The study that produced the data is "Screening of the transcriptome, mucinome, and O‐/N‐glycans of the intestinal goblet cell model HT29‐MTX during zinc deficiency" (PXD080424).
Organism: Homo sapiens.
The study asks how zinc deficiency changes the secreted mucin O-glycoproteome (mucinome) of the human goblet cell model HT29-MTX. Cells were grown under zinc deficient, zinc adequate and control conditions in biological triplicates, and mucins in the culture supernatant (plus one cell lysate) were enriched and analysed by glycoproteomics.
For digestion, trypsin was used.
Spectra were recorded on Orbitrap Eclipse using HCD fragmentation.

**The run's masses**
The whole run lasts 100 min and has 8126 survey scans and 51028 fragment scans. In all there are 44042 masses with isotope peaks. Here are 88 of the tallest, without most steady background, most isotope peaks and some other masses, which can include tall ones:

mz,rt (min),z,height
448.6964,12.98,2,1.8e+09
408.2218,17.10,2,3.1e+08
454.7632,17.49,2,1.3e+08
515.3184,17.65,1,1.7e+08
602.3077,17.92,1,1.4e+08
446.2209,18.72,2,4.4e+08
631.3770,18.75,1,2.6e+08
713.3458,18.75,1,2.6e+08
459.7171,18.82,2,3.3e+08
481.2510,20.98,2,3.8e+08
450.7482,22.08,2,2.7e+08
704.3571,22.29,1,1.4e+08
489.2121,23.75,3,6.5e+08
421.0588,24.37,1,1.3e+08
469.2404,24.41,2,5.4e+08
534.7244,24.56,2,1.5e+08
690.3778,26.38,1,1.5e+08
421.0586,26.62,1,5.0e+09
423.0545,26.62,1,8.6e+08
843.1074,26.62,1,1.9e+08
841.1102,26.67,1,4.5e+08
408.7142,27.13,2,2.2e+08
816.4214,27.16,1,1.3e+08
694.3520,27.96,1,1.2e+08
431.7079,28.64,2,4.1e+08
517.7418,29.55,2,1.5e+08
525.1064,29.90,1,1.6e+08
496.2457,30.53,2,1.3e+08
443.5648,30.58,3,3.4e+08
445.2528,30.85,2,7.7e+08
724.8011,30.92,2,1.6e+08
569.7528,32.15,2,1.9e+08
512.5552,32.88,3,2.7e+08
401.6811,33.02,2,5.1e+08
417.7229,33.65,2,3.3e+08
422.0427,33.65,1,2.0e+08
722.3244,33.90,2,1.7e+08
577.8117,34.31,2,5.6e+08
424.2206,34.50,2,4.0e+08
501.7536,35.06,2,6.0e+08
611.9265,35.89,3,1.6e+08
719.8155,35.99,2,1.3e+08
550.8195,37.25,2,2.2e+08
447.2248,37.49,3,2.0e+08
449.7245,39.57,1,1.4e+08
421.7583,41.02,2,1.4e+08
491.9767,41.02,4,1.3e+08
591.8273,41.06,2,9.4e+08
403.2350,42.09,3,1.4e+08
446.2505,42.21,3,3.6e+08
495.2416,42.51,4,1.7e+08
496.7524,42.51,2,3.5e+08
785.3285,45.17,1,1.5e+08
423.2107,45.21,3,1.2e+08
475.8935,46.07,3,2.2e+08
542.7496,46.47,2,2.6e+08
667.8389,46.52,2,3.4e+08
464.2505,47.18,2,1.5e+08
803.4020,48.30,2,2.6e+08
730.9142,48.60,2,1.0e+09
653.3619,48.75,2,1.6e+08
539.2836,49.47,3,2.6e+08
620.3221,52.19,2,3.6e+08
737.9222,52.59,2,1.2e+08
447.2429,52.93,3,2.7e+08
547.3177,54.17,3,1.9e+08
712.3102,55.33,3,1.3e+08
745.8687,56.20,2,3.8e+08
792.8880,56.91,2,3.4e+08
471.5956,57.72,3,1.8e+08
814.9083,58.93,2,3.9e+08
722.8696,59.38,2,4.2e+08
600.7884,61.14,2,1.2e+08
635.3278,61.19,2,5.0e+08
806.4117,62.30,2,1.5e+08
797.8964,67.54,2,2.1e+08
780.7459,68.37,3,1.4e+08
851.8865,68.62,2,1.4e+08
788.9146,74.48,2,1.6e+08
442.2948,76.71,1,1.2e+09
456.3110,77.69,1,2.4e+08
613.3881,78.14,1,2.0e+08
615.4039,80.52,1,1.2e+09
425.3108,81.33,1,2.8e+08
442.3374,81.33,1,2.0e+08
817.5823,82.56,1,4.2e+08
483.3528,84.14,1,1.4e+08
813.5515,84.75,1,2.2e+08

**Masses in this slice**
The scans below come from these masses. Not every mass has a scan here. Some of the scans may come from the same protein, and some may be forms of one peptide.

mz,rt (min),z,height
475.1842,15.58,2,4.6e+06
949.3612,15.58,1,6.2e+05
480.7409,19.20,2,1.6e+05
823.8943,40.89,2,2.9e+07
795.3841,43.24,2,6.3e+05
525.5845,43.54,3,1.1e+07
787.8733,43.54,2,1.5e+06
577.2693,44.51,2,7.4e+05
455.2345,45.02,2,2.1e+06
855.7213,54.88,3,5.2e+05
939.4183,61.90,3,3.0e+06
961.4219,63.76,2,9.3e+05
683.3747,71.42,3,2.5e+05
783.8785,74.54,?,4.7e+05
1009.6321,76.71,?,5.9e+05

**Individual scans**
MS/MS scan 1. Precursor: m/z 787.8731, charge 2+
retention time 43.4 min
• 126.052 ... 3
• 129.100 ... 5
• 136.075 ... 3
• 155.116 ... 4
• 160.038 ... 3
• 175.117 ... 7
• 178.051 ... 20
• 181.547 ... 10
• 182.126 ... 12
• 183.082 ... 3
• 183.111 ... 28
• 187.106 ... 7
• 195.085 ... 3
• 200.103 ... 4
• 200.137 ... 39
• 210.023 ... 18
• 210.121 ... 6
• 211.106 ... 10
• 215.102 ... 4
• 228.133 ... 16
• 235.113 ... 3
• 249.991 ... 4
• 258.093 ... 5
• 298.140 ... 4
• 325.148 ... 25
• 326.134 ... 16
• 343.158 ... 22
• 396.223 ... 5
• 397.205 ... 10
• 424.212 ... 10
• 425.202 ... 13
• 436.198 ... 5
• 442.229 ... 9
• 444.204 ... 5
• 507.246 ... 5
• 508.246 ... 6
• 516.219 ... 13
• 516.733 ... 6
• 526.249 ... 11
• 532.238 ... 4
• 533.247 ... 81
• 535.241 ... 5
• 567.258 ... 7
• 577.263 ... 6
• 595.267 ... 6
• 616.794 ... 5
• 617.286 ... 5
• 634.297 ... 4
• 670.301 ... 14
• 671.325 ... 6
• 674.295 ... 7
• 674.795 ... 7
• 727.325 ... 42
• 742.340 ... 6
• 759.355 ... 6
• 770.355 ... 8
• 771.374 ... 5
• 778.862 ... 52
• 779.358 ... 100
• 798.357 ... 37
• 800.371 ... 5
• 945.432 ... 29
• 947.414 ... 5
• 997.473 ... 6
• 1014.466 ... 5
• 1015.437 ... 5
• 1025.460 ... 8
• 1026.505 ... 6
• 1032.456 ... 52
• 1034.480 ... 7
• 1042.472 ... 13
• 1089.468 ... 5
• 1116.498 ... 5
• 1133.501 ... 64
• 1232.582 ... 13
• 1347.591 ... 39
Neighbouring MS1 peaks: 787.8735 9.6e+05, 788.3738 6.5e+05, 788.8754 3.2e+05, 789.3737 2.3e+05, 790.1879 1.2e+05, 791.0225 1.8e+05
Annotated peaks: {"175.12": "y1", "436.20": "y3", "533.25": "y4", "670.30": "y5", "727.33": "y6", "798.36": "y7", "945.43": "y8", "1032.46": "y9", "516.73": "y9++", "1133.50": "y10", "567.26": "y10++", "1232.58": "y11", "616.79": "y11++", "1347.59": "y12", "674.30": "y12++", "228.13": "b2", "343.16": "b3", "442.23": "b4", "1042.47": "b10", "516.22": "y4-NH3", "1014.47": "y9-H2O", "1015.44": "y9-NH3", "1116.50": "y10-NH3", "210.12": "b2-H2O", "211.11": "b2-NH3", "325.15": "b3-H2O", "326.13": "b3-NH3", "424.21": "b4-H2O", "425.20": "b4-NH3", "526.25": "b5-NH3", "759.36": "b7-H2O", "1025.46": "b10-NH3", "200.14": "a2", "778.86": "prec-H2O++", "779.36": "prec-NH3++", "187.11": "internal-VD-CO", "195.09": "internal-GH", "215.10": "internal-VD", "674.80": "y12++ M+1"}
Best match: QVDVTSFAGHPC[Carbamidomethyl]TR (almost certain, 99%)

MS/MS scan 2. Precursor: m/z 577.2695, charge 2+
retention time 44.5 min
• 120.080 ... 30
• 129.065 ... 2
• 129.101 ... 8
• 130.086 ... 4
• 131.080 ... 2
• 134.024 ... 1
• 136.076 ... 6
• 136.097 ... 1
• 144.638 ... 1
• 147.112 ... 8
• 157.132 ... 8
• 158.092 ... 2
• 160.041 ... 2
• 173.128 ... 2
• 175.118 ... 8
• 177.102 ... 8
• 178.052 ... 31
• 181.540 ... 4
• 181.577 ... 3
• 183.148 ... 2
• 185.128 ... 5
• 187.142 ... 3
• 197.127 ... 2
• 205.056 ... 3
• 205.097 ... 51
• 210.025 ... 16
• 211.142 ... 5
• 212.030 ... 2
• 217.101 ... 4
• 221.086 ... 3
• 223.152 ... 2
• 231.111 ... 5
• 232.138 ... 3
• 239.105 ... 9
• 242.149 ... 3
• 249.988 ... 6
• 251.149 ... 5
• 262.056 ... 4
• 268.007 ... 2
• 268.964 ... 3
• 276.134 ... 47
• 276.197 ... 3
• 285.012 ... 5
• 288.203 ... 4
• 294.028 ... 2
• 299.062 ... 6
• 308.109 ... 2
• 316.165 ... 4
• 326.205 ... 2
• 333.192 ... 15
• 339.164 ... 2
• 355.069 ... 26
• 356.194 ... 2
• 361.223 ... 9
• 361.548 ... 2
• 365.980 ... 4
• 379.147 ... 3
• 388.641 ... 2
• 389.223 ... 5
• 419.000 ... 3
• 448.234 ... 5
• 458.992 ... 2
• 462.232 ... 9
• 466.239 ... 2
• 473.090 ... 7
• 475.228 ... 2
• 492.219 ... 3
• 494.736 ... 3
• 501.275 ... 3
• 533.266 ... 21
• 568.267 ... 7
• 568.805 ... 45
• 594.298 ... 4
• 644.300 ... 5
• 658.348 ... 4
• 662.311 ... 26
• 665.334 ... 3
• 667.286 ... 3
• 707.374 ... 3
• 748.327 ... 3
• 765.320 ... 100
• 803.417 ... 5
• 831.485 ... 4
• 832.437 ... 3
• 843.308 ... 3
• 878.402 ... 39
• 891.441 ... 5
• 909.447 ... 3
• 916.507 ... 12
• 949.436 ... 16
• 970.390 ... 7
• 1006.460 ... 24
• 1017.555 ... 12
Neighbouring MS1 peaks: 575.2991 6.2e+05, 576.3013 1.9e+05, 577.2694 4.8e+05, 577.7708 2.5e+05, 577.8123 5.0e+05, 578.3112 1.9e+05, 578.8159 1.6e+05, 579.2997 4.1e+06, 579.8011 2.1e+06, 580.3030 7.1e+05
Annotated peaks: {"175.12": "y1", "232.14": "y2", "333.19": "y3", "462.23": "y4", "533.27": "y5", "662.31": "y6", "765.32": "y7", "878.40": "y8", "949.44": "y9", "475.23": "y9++", "1006.46": "y10", "205.10": "b2", "276.13": "b3", "389.22": "b4", "492.22": "b5", "158.09": "y1-NH3", "316.17": "y3-NH3", "644.30": "y6-H2O", "494.74": "y10-H2O++", "177.10": "a2", "361.22": "a4", "568.27": "prec-H2O++", "129.07": "internal-GA", "157.13": "internal-AL-CO", "185.13": "internal-AL", "217.10": "internal-LC", "242.15": "internal-GAL", "120.08": "imm F"}
Best match: FGALCEAETGR (almost certain, 99%)

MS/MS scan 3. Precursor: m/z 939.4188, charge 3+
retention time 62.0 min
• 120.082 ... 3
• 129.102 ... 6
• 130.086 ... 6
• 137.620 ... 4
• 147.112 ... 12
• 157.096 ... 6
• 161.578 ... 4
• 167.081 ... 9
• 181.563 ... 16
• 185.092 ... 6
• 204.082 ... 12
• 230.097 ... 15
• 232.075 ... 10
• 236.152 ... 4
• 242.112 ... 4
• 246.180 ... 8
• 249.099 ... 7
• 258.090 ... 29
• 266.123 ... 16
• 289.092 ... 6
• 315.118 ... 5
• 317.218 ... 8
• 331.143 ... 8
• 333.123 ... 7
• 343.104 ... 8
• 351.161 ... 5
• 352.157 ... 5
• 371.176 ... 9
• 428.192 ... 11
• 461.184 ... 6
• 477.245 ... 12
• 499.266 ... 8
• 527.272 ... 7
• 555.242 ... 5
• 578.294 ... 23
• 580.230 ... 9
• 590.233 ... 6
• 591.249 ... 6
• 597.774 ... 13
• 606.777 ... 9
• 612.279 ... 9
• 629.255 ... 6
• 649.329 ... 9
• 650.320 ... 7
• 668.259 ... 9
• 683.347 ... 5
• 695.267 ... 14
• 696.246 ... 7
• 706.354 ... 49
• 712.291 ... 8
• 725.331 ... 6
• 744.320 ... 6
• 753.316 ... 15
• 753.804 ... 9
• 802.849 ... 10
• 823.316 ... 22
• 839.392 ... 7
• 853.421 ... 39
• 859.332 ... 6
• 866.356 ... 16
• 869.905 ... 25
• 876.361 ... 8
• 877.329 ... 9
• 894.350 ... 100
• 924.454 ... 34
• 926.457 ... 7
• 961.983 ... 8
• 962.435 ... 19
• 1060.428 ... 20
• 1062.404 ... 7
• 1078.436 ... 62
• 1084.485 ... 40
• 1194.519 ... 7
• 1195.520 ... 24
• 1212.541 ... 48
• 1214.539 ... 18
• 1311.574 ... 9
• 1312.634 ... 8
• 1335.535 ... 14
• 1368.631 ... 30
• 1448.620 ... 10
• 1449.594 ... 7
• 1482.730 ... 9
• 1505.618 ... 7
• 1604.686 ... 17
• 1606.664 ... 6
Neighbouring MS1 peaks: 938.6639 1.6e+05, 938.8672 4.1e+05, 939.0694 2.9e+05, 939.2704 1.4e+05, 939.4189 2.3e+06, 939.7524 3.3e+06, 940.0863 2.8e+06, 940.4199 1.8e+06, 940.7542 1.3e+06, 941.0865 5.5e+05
Annotated peaks: {"147.11": "y1", "246.18": "y2", "317.22": "y3", "477.25": "y4", "578.29": "y5", "649.33": "y6", "706.35": "y7", "853.42": "y8", "924.45": "y9", "1084.49": "y10", "1212.54": "y11", "606.78": "y11++", "1368.63": "y13", "869.91": "y16++", "266.12": "b2", "580.23": "b5", "823.32": "b7", "894.35": "b8", "1078.44": "b10", "1335.54": "b12", "668.26": "b12++", "1448.62": "b13", "1505.62": "b14", "753.32": "b14++", "1604.69": "b15", "802.85": "b15++", "129.10": "y1-H2O", "130.09": "y1-NH3", "1194.52": "y11-H2O", "1195.52": "y11-NH3", "597.77": "y11-H2O++", "249.10": "b2-NH3", "877.33": "b8-NH3", "1060.43": "b10-H2O", "744.32": "b14-H2O++", "866.36": "a8", "157.10": "internal-GV", "167.08": "internal-PS-H2O", "185.09": "internal-PS", "204.08": "internal-C[Carbamidomethyl]A-CO", "230.10": "internal-PC[Carbamidomethyl]-CO", "232.08": "internal-C[Carbamidomethyl]A", "258.09": "internal-PC[Carbamidomethyl]", "331.14": "internal-C[Carbamidomethyl]LG", "333.12": "internal-ATC[Carbamidomethyl]", "371.18": "internal-PC[Carbamidomethyl]L", "428.19": "internal-PC[Carbamidomethyl]LG", "612.28": "internal-PSPC[Carbamidomethyl]LG", "120.08": "imm F"}
Best match: HQGPC[Carbamidomethyl]DQAPSPC[Carbamidomethyl]LGVQC[Carbamidomethyl]AFGATC[Carbamidomethyl]AVK (almost certain, 99%)

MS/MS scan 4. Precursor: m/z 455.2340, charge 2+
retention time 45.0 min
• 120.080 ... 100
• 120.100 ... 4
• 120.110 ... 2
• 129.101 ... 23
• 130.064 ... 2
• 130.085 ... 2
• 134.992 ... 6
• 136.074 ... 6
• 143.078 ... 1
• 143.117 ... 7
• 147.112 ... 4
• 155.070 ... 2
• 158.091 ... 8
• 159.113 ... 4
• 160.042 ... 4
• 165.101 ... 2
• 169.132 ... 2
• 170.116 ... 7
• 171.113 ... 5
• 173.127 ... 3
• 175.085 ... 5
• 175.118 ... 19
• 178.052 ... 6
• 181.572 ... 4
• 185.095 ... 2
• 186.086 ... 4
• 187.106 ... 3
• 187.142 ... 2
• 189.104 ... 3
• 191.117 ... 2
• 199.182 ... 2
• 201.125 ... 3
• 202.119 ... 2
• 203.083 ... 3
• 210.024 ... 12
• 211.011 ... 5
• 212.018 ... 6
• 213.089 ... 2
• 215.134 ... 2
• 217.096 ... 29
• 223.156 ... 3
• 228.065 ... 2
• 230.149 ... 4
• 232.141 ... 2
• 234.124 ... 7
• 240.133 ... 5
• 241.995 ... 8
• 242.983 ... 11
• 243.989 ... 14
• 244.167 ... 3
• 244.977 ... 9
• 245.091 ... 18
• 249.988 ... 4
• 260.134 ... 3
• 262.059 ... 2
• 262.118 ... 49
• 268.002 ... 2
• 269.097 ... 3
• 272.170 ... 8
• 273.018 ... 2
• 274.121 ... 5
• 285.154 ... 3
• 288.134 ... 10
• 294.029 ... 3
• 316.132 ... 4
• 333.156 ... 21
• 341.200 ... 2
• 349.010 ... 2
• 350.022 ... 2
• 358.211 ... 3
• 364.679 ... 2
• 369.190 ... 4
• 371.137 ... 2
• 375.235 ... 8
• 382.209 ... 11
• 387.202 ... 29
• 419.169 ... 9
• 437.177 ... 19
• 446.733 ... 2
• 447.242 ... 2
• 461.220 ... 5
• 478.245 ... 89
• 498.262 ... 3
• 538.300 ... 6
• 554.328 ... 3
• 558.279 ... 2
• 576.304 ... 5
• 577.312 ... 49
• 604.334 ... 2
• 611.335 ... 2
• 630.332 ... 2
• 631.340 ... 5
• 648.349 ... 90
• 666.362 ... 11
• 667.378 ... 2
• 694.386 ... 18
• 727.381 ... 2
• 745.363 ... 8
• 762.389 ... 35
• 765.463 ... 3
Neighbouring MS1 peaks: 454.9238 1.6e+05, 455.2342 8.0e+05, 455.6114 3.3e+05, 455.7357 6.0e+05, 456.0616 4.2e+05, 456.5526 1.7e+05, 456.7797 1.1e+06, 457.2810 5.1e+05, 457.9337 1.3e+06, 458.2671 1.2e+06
Annotated peaks: {"175.12": "y1", "375.24": "y3", "478.25": "y4", "577.31": "y5", "648.35": "y6", "762.39": "y7", "262.12": "b2", "333.16": "b3", "158.09": "y1-NH3", "358.21": "y3-NH3", "461.22": "y4-NH3", "630.33": "y6-H2O", "745.36": "y7-NH3", "245.09": "b2-NH3", "316.13": "b3-NH3", "234.12": "a2", "143.12": "internal-AV-CO", "171.11": "internal-AV", "186.09": "internal-NA", "203.08": "internal-VC", "274.12": "internal-AVC", "285.15": "internal-NAV", "387.20": "internal-AVCL", "120.08": "imm F"}
Best match: FNAVCLSR (almost certain, 99%)

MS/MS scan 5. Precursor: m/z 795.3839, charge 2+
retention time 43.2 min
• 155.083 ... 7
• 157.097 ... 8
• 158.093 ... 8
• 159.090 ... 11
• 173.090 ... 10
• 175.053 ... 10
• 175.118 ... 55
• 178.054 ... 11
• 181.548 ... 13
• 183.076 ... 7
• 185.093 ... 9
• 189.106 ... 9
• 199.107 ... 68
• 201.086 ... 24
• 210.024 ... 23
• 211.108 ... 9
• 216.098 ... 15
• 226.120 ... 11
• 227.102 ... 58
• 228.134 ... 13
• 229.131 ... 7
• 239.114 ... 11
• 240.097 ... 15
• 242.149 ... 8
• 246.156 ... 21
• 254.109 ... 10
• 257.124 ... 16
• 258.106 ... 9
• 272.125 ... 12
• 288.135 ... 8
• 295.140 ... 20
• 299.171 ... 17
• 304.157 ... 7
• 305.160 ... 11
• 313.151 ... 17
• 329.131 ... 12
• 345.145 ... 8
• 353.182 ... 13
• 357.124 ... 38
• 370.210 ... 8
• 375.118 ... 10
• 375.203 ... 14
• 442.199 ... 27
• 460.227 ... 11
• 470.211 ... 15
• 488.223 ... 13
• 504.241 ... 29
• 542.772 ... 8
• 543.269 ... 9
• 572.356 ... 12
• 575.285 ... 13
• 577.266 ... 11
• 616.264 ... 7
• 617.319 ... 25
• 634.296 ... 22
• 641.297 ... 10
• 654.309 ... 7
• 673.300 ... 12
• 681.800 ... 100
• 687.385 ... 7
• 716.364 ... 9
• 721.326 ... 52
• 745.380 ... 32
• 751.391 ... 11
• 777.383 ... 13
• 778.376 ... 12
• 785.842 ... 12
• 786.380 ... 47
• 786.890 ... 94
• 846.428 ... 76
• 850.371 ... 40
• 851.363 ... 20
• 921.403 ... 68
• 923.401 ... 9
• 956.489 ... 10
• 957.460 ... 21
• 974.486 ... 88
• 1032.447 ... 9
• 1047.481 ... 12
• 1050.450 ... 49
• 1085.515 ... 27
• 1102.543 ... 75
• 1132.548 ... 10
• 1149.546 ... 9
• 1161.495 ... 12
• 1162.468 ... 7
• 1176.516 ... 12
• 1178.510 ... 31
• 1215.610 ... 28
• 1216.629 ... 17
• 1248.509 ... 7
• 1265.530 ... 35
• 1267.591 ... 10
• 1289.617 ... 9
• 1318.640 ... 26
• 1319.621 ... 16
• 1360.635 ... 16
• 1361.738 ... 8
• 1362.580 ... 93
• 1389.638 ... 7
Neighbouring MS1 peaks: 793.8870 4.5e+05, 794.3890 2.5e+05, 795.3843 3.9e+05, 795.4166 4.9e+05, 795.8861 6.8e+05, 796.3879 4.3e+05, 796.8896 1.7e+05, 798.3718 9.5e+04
Annotated peaks: {"175.12": "y1", "246.16": "y2", "375.20": "y3", "504.24": "y4", "617.32": "y5", "745.38": "y6", "846.43": "y7", "974.49": "y8", "1102.54": "y9", "1215.61": "y10", "1318.64": "y11", "201.09": "b2", "272.13": "b3", "488.22": "b5", "616.26": "b6", "158.09": "y1-NH3", "229.13": "y2-NH3", "956.49": "y8-H2O", "957.46": "y8-NH3", "1085.52": "y9-NH3", "542.77": "y9-H2O++", "543.27": "y9-NH3++", "183.08": "b2-H2O", "254.11": "b3-H2O", "357.12": "b4-H2O", "470.21": "b5-H2O", "173.09": "a2", "786.38": "prec-H2O++", "288.14": "internal-ACL", "370.21": "internal-LQQ"}
Best match: EAACLQQTQIEEAR (almost certain, 99%)

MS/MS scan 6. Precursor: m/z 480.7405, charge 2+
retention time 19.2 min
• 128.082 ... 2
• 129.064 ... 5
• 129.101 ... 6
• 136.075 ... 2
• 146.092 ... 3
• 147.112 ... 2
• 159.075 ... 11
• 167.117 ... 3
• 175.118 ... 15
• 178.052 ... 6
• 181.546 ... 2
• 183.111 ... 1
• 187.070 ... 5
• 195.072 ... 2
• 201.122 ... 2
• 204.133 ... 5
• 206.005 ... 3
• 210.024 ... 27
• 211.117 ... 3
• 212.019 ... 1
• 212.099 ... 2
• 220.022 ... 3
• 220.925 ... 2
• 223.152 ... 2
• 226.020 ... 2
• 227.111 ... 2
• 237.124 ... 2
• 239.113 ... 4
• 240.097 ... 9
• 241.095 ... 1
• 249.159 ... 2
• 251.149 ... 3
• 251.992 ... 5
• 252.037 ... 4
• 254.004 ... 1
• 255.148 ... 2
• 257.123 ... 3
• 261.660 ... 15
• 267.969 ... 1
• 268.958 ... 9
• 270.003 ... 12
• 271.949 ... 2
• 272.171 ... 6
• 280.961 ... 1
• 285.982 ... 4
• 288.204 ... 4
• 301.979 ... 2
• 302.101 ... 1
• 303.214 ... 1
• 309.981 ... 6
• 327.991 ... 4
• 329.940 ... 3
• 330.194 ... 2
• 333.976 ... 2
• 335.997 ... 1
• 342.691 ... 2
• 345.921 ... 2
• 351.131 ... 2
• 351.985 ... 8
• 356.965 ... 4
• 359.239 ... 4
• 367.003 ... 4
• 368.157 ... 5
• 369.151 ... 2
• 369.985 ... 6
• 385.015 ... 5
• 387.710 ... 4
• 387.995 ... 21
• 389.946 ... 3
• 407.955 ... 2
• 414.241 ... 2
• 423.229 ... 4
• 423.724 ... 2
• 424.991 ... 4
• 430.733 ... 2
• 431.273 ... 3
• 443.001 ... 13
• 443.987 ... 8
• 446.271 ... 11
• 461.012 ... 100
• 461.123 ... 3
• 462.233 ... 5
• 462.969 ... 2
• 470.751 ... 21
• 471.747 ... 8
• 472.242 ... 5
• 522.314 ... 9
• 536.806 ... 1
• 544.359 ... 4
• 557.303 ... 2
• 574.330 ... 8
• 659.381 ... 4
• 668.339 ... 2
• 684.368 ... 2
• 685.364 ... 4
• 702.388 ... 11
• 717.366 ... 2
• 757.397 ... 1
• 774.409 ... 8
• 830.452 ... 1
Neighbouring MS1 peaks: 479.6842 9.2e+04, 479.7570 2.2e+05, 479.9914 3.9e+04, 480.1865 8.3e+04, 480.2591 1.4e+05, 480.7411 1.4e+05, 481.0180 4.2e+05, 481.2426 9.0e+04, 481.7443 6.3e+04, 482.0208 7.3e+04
Annotated peaks: {"175.12": "y1", "303.21": "y2", "431.27": "y3", "544.36": "y4", "659.38": "y5", "330.19": "y5++", "774.41": "y6", "387.71": "y6++", "423.23": "y7++", "187.07": "b2", "302.10": "b3", "414.24": "y3-NH3", "757.40": "y6-NH3", "159.08": "a2"}
Best match: DADDLQKR (highly likely, 90%)
Probably co-isolated: QQQQSALR (2+), giving b2 257.12, y2 288.20, y3 359.24, y4 446.27, y5 574.33, y6 702.39, y7 830.45

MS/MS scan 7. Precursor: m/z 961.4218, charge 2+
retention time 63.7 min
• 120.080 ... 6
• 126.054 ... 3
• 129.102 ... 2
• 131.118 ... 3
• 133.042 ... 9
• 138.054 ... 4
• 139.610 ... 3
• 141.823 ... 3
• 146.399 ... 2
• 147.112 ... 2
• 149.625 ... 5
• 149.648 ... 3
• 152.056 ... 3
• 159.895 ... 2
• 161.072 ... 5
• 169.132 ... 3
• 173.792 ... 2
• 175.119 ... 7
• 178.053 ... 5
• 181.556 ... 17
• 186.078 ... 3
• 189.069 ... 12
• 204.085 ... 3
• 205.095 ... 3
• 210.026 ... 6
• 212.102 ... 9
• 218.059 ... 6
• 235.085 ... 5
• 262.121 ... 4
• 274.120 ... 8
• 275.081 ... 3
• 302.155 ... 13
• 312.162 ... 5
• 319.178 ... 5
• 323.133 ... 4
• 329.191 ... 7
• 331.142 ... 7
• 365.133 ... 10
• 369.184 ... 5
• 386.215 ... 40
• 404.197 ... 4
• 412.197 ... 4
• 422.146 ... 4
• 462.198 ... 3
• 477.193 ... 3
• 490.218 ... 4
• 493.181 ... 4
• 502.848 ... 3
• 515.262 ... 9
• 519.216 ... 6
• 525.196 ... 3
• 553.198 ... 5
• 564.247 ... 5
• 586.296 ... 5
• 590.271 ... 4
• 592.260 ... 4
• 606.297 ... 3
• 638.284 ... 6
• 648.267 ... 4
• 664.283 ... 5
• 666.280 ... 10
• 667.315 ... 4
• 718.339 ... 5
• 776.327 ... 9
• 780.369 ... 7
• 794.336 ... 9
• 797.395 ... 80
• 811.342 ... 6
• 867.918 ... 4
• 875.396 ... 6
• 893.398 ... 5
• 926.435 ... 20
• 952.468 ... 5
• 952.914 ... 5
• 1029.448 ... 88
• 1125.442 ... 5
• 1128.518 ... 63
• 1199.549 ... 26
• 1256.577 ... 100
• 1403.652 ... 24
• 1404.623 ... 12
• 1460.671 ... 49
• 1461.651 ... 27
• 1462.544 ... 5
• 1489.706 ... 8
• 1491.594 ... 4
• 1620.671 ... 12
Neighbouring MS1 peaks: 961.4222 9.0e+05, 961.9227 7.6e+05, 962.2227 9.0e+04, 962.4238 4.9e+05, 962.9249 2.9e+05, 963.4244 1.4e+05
Annotated peaks: {"175.12": "y1", "329.19": "y3", "386.22": "y4", "515.26": "y5", "586.30": "y6", "797.40": "y8", "926.44": "y9", "1256.58": "y12", "1460.67": "y14", "666.28": "b6", "1125.44": "b10", "312.16": "y3-NH3", "369.18": "y4-NH3", "780.37": "y8-NH3", "648.27": "b6-H2O", "638.28": "a6", "952.91": "prec-NH3++", "212.10": "internal-GPG", "262.12": "internal-GFG", "331.14": "internal-LC[Carbamidomethyl]G", "120.08": "imm F", "133.04": "imm C(cam)"}
Best match: MLC[Carbamidomethyl]GFGAVC[Carbamidomethyl]EPNAEGPGR (about even, 60%) / MLGC[Carbamidomethyl]FGAVC[Carbamidomethyl]EPNAEGPGR (less likely, 25%) / MLC[Carbamidomethyl]GGFAVC[Carbamidomethyl]EPNAEGPGR (less likely, 15%)
Two adjacent residues could be the other way round.

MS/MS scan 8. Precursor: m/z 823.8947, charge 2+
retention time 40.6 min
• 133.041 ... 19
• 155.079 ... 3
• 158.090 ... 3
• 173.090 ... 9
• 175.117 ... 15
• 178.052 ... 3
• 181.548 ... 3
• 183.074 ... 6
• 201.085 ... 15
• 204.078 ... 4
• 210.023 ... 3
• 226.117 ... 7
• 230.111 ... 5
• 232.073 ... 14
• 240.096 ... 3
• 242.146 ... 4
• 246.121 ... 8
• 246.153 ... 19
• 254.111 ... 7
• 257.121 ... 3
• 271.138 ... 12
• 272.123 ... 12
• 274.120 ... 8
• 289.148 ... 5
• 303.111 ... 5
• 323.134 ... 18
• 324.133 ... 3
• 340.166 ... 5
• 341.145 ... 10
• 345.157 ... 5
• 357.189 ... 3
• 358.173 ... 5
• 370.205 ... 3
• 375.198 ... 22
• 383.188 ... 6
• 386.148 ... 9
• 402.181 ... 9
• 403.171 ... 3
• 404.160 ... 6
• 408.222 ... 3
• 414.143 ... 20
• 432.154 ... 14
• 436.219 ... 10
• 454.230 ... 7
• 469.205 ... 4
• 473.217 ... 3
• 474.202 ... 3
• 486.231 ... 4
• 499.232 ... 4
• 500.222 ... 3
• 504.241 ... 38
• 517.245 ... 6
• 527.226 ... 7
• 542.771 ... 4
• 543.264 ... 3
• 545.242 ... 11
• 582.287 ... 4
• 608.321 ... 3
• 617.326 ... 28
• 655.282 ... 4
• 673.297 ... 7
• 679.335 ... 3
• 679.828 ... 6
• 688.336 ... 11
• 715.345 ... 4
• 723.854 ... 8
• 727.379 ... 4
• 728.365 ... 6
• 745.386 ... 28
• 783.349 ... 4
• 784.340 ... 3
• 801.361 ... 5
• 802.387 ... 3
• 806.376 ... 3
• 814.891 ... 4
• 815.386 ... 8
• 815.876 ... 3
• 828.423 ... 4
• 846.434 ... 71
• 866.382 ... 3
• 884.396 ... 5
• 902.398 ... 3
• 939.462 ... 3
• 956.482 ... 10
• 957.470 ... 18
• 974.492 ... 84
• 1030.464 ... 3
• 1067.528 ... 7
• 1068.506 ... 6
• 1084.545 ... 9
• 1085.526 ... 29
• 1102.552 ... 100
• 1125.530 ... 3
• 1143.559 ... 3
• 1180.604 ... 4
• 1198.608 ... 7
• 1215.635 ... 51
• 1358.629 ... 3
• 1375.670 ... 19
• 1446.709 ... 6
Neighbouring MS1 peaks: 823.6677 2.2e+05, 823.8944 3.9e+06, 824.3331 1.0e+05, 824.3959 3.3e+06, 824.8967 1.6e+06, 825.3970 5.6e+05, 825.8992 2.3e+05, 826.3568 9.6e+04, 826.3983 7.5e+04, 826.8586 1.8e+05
Compared with scan 5, the neutral mass is about 57.02 Da heavier. Shared peaks include that scan's y3, y4, y5, y6, y7, y8, y9 and y10. Moved by the same mass: that scan's b5 to 545.24, b6 to 673.30, y11 to 1375.67.
Annotated peaks: {"175.12": "y1", "246.15": "y2", "375.20": "y3", "504.24": "y4", "617.33": "y5", "745.39": "y6", "846.43": "y7", "974.49": "y8", "1102.55": "y9", "1215.64": "y10", "608.32": "y10++", "1375.67": "y11", "688.34": "y11++", "1446.71": "y12", "723.85": "y12++", "201.09": "b2", "272.12": "b3", "432.15": "b4", "545.24": "b5", "673.30": "b6", "801.36": "b7", "902.40": "b8", "1030.46": "b9", "1143.56": "b10", "158.09": "y1-NH3", "357.19": "y3-H2O", "358.17": "y3-NH3", "486.23": "y4-H2O", "727.38": "y6-H2O", "728.37": "y6-NH3", "828.42": "y7-H2O", "956.48": "y8-H2O", "957.47": "y8-NH3", "1084.55": "y9-H2O", "1085.53": "y9-NH3", "542.77": "y9-H2O++", "543.26": "y9-NH3++", "1198.61": "y10-NH3", "1358.63": "y11-NH3", "679.34": "y11-H2O++", "679.83": "y11-NH3++", "715.35": "y12-NH3++", "183.07": "b2-H2O", "254.11": "b3-H2O", "414.14": "b4-H2O", "527.23": "b5-H2O", "655.28": "b6-H2O", "783.35": "b7-H2O", "784.34": "b7-NH3", "884.40": "b8-H2O", "1125.53": "b10-H2O", "173.09": "a2", "404.16": "a4", "517.25": "a5", "814.89": "prec-H2O++", "815.39": "prec-NH3++", "232.07": "internal-AC[Carbamidomethyl]", "274.12": "internal-C[Carbamidomethyl]L", "303.11": "internal-AAC[Carbamidomethyl]", "345.16": "internal-AC[Carbamidomethyl]L", "402.18": "internal-C[Carbamidomethyl]LQ", "473.22": "internal-AC[Carbamidomethyl]LQ"}
Best match: EAAC[Carbamidomethyl]LQQTQIEEAR (almost certain, 99%)

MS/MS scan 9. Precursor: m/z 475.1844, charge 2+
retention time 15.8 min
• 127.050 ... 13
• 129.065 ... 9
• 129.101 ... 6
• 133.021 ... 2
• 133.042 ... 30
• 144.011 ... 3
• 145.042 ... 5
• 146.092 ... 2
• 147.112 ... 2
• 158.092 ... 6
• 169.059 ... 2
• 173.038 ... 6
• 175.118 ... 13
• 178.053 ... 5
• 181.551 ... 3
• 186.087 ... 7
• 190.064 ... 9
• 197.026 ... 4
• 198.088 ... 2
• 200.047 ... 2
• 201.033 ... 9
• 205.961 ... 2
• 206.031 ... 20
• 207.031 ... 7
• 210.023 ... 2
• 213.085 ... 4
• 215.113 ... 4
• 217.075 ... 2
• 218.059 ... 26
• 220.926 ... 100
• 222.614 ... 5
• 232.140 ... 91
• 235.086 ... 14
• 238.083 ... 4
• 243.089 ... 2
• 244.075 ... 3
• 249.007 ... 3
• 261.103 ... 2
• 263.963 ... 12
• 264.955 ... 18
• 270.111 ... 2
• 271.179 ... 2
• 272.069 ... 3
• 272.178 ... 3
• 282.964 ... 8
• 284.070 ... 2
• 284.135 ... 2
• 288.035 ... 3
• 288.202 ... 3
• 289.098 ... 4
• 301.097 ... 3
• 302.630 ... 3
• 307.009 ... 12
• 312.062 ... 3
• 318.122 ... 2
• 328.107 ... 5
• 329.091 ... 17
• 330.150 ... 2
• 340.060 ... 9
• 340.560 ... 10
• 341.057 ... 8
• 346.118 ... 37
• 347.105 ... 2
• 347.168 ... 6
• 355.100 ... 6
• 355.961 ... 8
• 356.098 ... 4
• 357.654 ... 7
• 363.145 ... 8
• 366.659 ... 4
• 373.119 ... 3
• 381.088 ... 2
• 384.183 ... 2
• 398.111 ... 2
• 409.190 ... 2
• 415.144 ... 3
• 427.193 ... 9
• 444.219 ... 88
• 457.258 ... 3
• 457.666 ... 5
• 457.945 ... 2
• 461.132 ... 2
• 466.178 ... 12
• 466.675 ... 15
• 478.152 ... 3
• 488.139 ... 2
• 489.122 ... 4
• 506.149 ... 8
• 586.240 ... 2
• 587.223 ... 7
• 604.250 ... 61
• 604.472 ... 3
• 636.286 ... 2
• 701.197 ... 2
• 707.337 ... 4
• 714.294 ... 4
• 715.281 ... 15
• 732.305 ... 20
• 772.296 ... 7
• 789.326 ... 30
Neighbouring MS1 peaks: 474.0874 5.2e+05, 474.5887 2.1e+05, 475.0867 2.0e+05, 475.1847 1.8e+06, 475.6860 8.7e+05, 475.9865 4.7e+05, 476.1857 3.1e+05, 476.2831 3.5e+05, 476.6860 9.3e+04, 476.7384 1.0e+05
Annotated peaks: {"175.12": "y1", "232.14": "y2", "347.17": "y3", "444.22": "y4", "222.61": "y4++", "604.25": "y5", "302.63": "y5++", "732.31": "y6", "366.66": "y6++", "789.33": "y7", "218.06": "b2", "346.12": "b3", "506.15": "b4", "158.09": "y1-NH3", "215.11": "y2-NH3", "427.19": "y4-NH3", "586.24": "y5-H2O", "587.22": "y5-NH3", "714.29": "y6-H2O", "715.28": "y6-NH3", "357.65": "y6-H2O++", "772.30": "y7-NH3", "200.05": "b2-H2O", "328.11": "b3-H2O", "329.09": "b3-NH3", "488.14": "b4-H2O", "489.12": "b4-NH3", "701.20": "b6-NH3", "133.04": "a1", "190.06": "a2", "318.12": "a3", "478.15": "a4", "466.18": "prec-H2O++", "466.68": "prec-NH3++", "186.09": "internal-GQ", "213.09": "internal-PD", "261.10": "internal-QC[Carbamidomethyl]-CO", "289.10": "internal-QC[Carbamidomethyl]", "373.12": "internal-C[Carbamidomethyl]PD"}
Best match: C[Carbamidomethyl]GQC[Carbamidomethyl]PDGR (almost certain, 99%)

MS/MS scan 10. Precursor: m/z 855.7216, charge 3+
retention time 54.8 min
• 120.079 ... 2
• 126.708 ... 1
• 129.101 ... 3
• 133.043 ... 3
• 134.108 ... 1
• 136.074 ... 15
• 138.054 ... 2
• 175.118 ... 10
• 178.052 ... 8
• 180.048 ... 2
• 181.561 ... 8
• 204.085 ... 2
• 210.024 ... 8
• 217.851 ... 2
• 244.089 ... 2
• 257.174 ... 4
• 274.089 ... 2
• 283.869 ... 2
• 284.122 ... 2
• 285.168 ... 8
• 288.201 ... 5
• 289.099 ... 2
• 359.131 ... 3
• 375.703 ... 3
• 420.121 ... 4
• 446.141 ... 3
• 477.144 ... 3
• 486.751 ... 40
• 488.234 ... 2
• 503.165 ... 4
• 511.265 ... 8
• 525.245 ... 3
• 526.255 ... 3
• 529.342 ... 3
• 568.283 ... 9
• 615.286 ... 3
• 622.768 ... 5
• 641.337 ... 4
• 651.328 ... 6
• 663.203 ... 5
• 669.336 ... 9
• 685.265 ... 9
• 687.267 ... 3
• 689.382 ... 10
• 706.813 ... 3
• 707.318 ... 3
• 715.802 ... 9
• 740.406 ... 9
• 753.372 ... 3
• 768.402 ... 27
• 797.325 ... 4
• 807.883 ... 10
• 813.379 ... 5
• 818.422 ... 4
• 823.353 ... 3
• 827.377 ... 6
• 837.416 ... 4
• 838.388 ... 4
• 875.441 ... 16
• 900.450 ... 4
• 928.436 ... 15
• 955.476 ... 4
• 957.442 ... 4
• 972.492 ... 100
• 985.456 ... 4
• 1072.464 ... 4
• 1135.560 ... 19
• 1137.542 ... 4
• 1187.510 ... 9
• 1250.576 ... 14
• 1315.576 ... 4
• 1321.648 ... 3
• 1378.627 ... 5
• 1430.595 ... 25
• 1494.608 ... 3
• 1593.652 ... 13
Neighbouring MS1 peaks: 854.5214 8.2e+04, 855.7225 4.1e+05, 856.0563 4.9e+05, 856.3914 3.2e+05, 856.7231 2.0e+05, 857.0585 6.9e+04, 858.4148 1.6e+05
Annotated peaks: {"175.12": "y1", "288.20": "y2", "529.34": "y4", "689.38": "y5", "818.42": "y6", "875.44": "y7", "972.49": "y8", "486.75": "y8++", "1135.56": "y9", "1250.58": "y10", "1378.63": "y12", "285.17": "b3", "511.27": "b5", "568.28": "b6", "669.34": "b7", "768.40": "b8", "928.44": "b9", "985.46": "b10", "1072.46": "b11", "1187.51": "b12", "622.77": "b13++", "1315.58": "b14", "1430.60": "b15", "715.80": "b15++", "1593.65": "b16", "797.33": "b16++", "955.48": "y8-NH3", "651.33": "b7-H2O", "375.70": "b8-H2O++", "257.17": "a3", "641.34": "a7", "740.41": "a8", "284.12": "internal-PEG", "420.12": "internal-C[Carbamidomethyl]GSD", "133.04": "imm C(cam)", "136.07": "imm Y"}
Best match: RGAPEGTVC[Carbamidomethyl]GSDGADYPGEC[Carbamidomethyl]QLLR (almost certain, 99%)

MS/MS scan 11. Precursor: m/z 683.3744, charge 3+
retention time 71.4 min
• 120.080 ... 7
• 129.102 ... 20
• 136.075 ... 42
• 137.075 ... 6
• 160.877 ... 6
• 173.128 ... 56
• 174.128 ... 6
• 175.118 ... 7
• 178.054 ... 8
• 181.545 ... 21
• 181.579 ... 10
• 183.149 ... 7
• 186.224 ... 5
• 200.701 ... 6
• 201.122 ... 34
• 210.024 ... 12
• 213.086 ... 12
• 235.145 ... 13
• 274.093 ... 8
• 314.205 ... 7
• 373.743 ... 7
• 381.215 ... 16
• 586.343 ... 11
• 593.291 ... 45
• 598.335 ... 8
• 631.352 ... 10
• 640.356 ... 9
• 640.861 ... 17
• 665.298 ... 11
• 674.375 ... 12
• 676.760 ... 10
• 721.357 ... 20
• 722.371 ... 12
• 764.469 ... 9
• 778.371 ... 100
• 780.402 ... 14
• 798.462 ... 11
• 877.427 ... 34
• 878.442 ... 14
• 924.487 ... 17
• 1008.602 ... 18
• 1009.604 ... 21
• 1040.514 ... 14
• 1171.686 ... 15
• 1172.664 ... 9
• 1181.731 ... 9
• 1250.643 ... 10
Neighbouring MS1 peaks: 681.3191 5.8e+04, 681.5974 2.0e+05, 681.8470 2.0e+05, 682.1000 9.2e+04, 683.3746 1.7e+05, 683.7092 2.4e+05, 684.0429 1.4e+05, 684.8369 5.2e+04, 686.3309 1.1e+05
Annotated peaks: {"381.22": "y3", "593.29": "y5", "721.36": "y7", "778.37": "y8", "877.43": "y9", "1040.51": "y10", "1250.64": "y12", "924.49": "y17++", "201.12": "b2", "314.21": "b3", "798.46": "b7", "1008.60": "b9", "1171.69": "b10", "586.34": "b10++", "129.10": "y1-H2O", "173.13": "a2", "213.09": "internal-PD", "120.08": "imm F", "136.08": "imm Y", "1009.60": "b9 M+1"}
Best match: TVLNLKEPLYVGGAPDFSK (almost certain, 99%)

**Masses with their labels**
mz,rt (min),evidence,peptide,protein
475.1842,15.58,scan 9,C[Carbamidomethyl]GQC[Carbamidomethyl]PDGR,AGRN
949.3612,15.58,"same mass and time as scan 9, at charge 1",C[Carbamidomethyl]GQC[Carbamidomethyl]PDGR,AGRN
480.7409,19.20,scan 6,DADDLQKR,APOE
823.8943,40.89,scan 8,EAAC[Carbamidomethyl]LQQTQIEEAR,AGRN
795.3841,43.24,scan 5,EAACLQQTQIEEAR,AGRN
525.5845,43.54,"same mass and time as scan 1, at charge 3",QVDVTSFAGHPC[Carbamidomethyl]TR,AGRN
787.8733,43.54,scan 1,QVDVTSFAGHPC[Carbamidomethyl]TR,AGRN
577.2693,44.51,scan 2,FGALCEAETGR,AGRN
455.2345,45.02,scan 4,FNAVCLSR,AGRN
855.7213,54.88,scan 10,RGAPEGTVC[Carbamidomethyl]GSDGADYPGEC[Carbamidomethyl]QLLR,AGRN
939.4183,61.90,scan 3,HQGPC[Carbamidomethyl]DQAPSPC[Carbamidomethyl]LGVQC[Carbamidomethyl]AFGATC[Carbamidomethyl]AVK,AGRN
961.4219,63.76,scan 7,MLC[Carbamidomethyl]GFGAVC[Carbamidomethyl]EPNAEGPGR (uncertain),"AGRN, if the peptide is right"
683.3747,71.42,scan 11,TVLNLKEPLYVGGAPDFSK,AGRN
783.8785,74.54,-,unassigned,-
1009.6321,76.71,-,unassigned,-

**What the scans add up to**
- Scans 1, 2, 3, 4, 5, 8, 9, 10 and 11: 8 peptides of Agrin (AGRN, O00468). These scans cover residues 277-300, 401-408, 457-482, 542-552, 647-660, 877-884, 1759-1777 and 1811-1824 of its 2068 residues. Scan 7 may belong here too.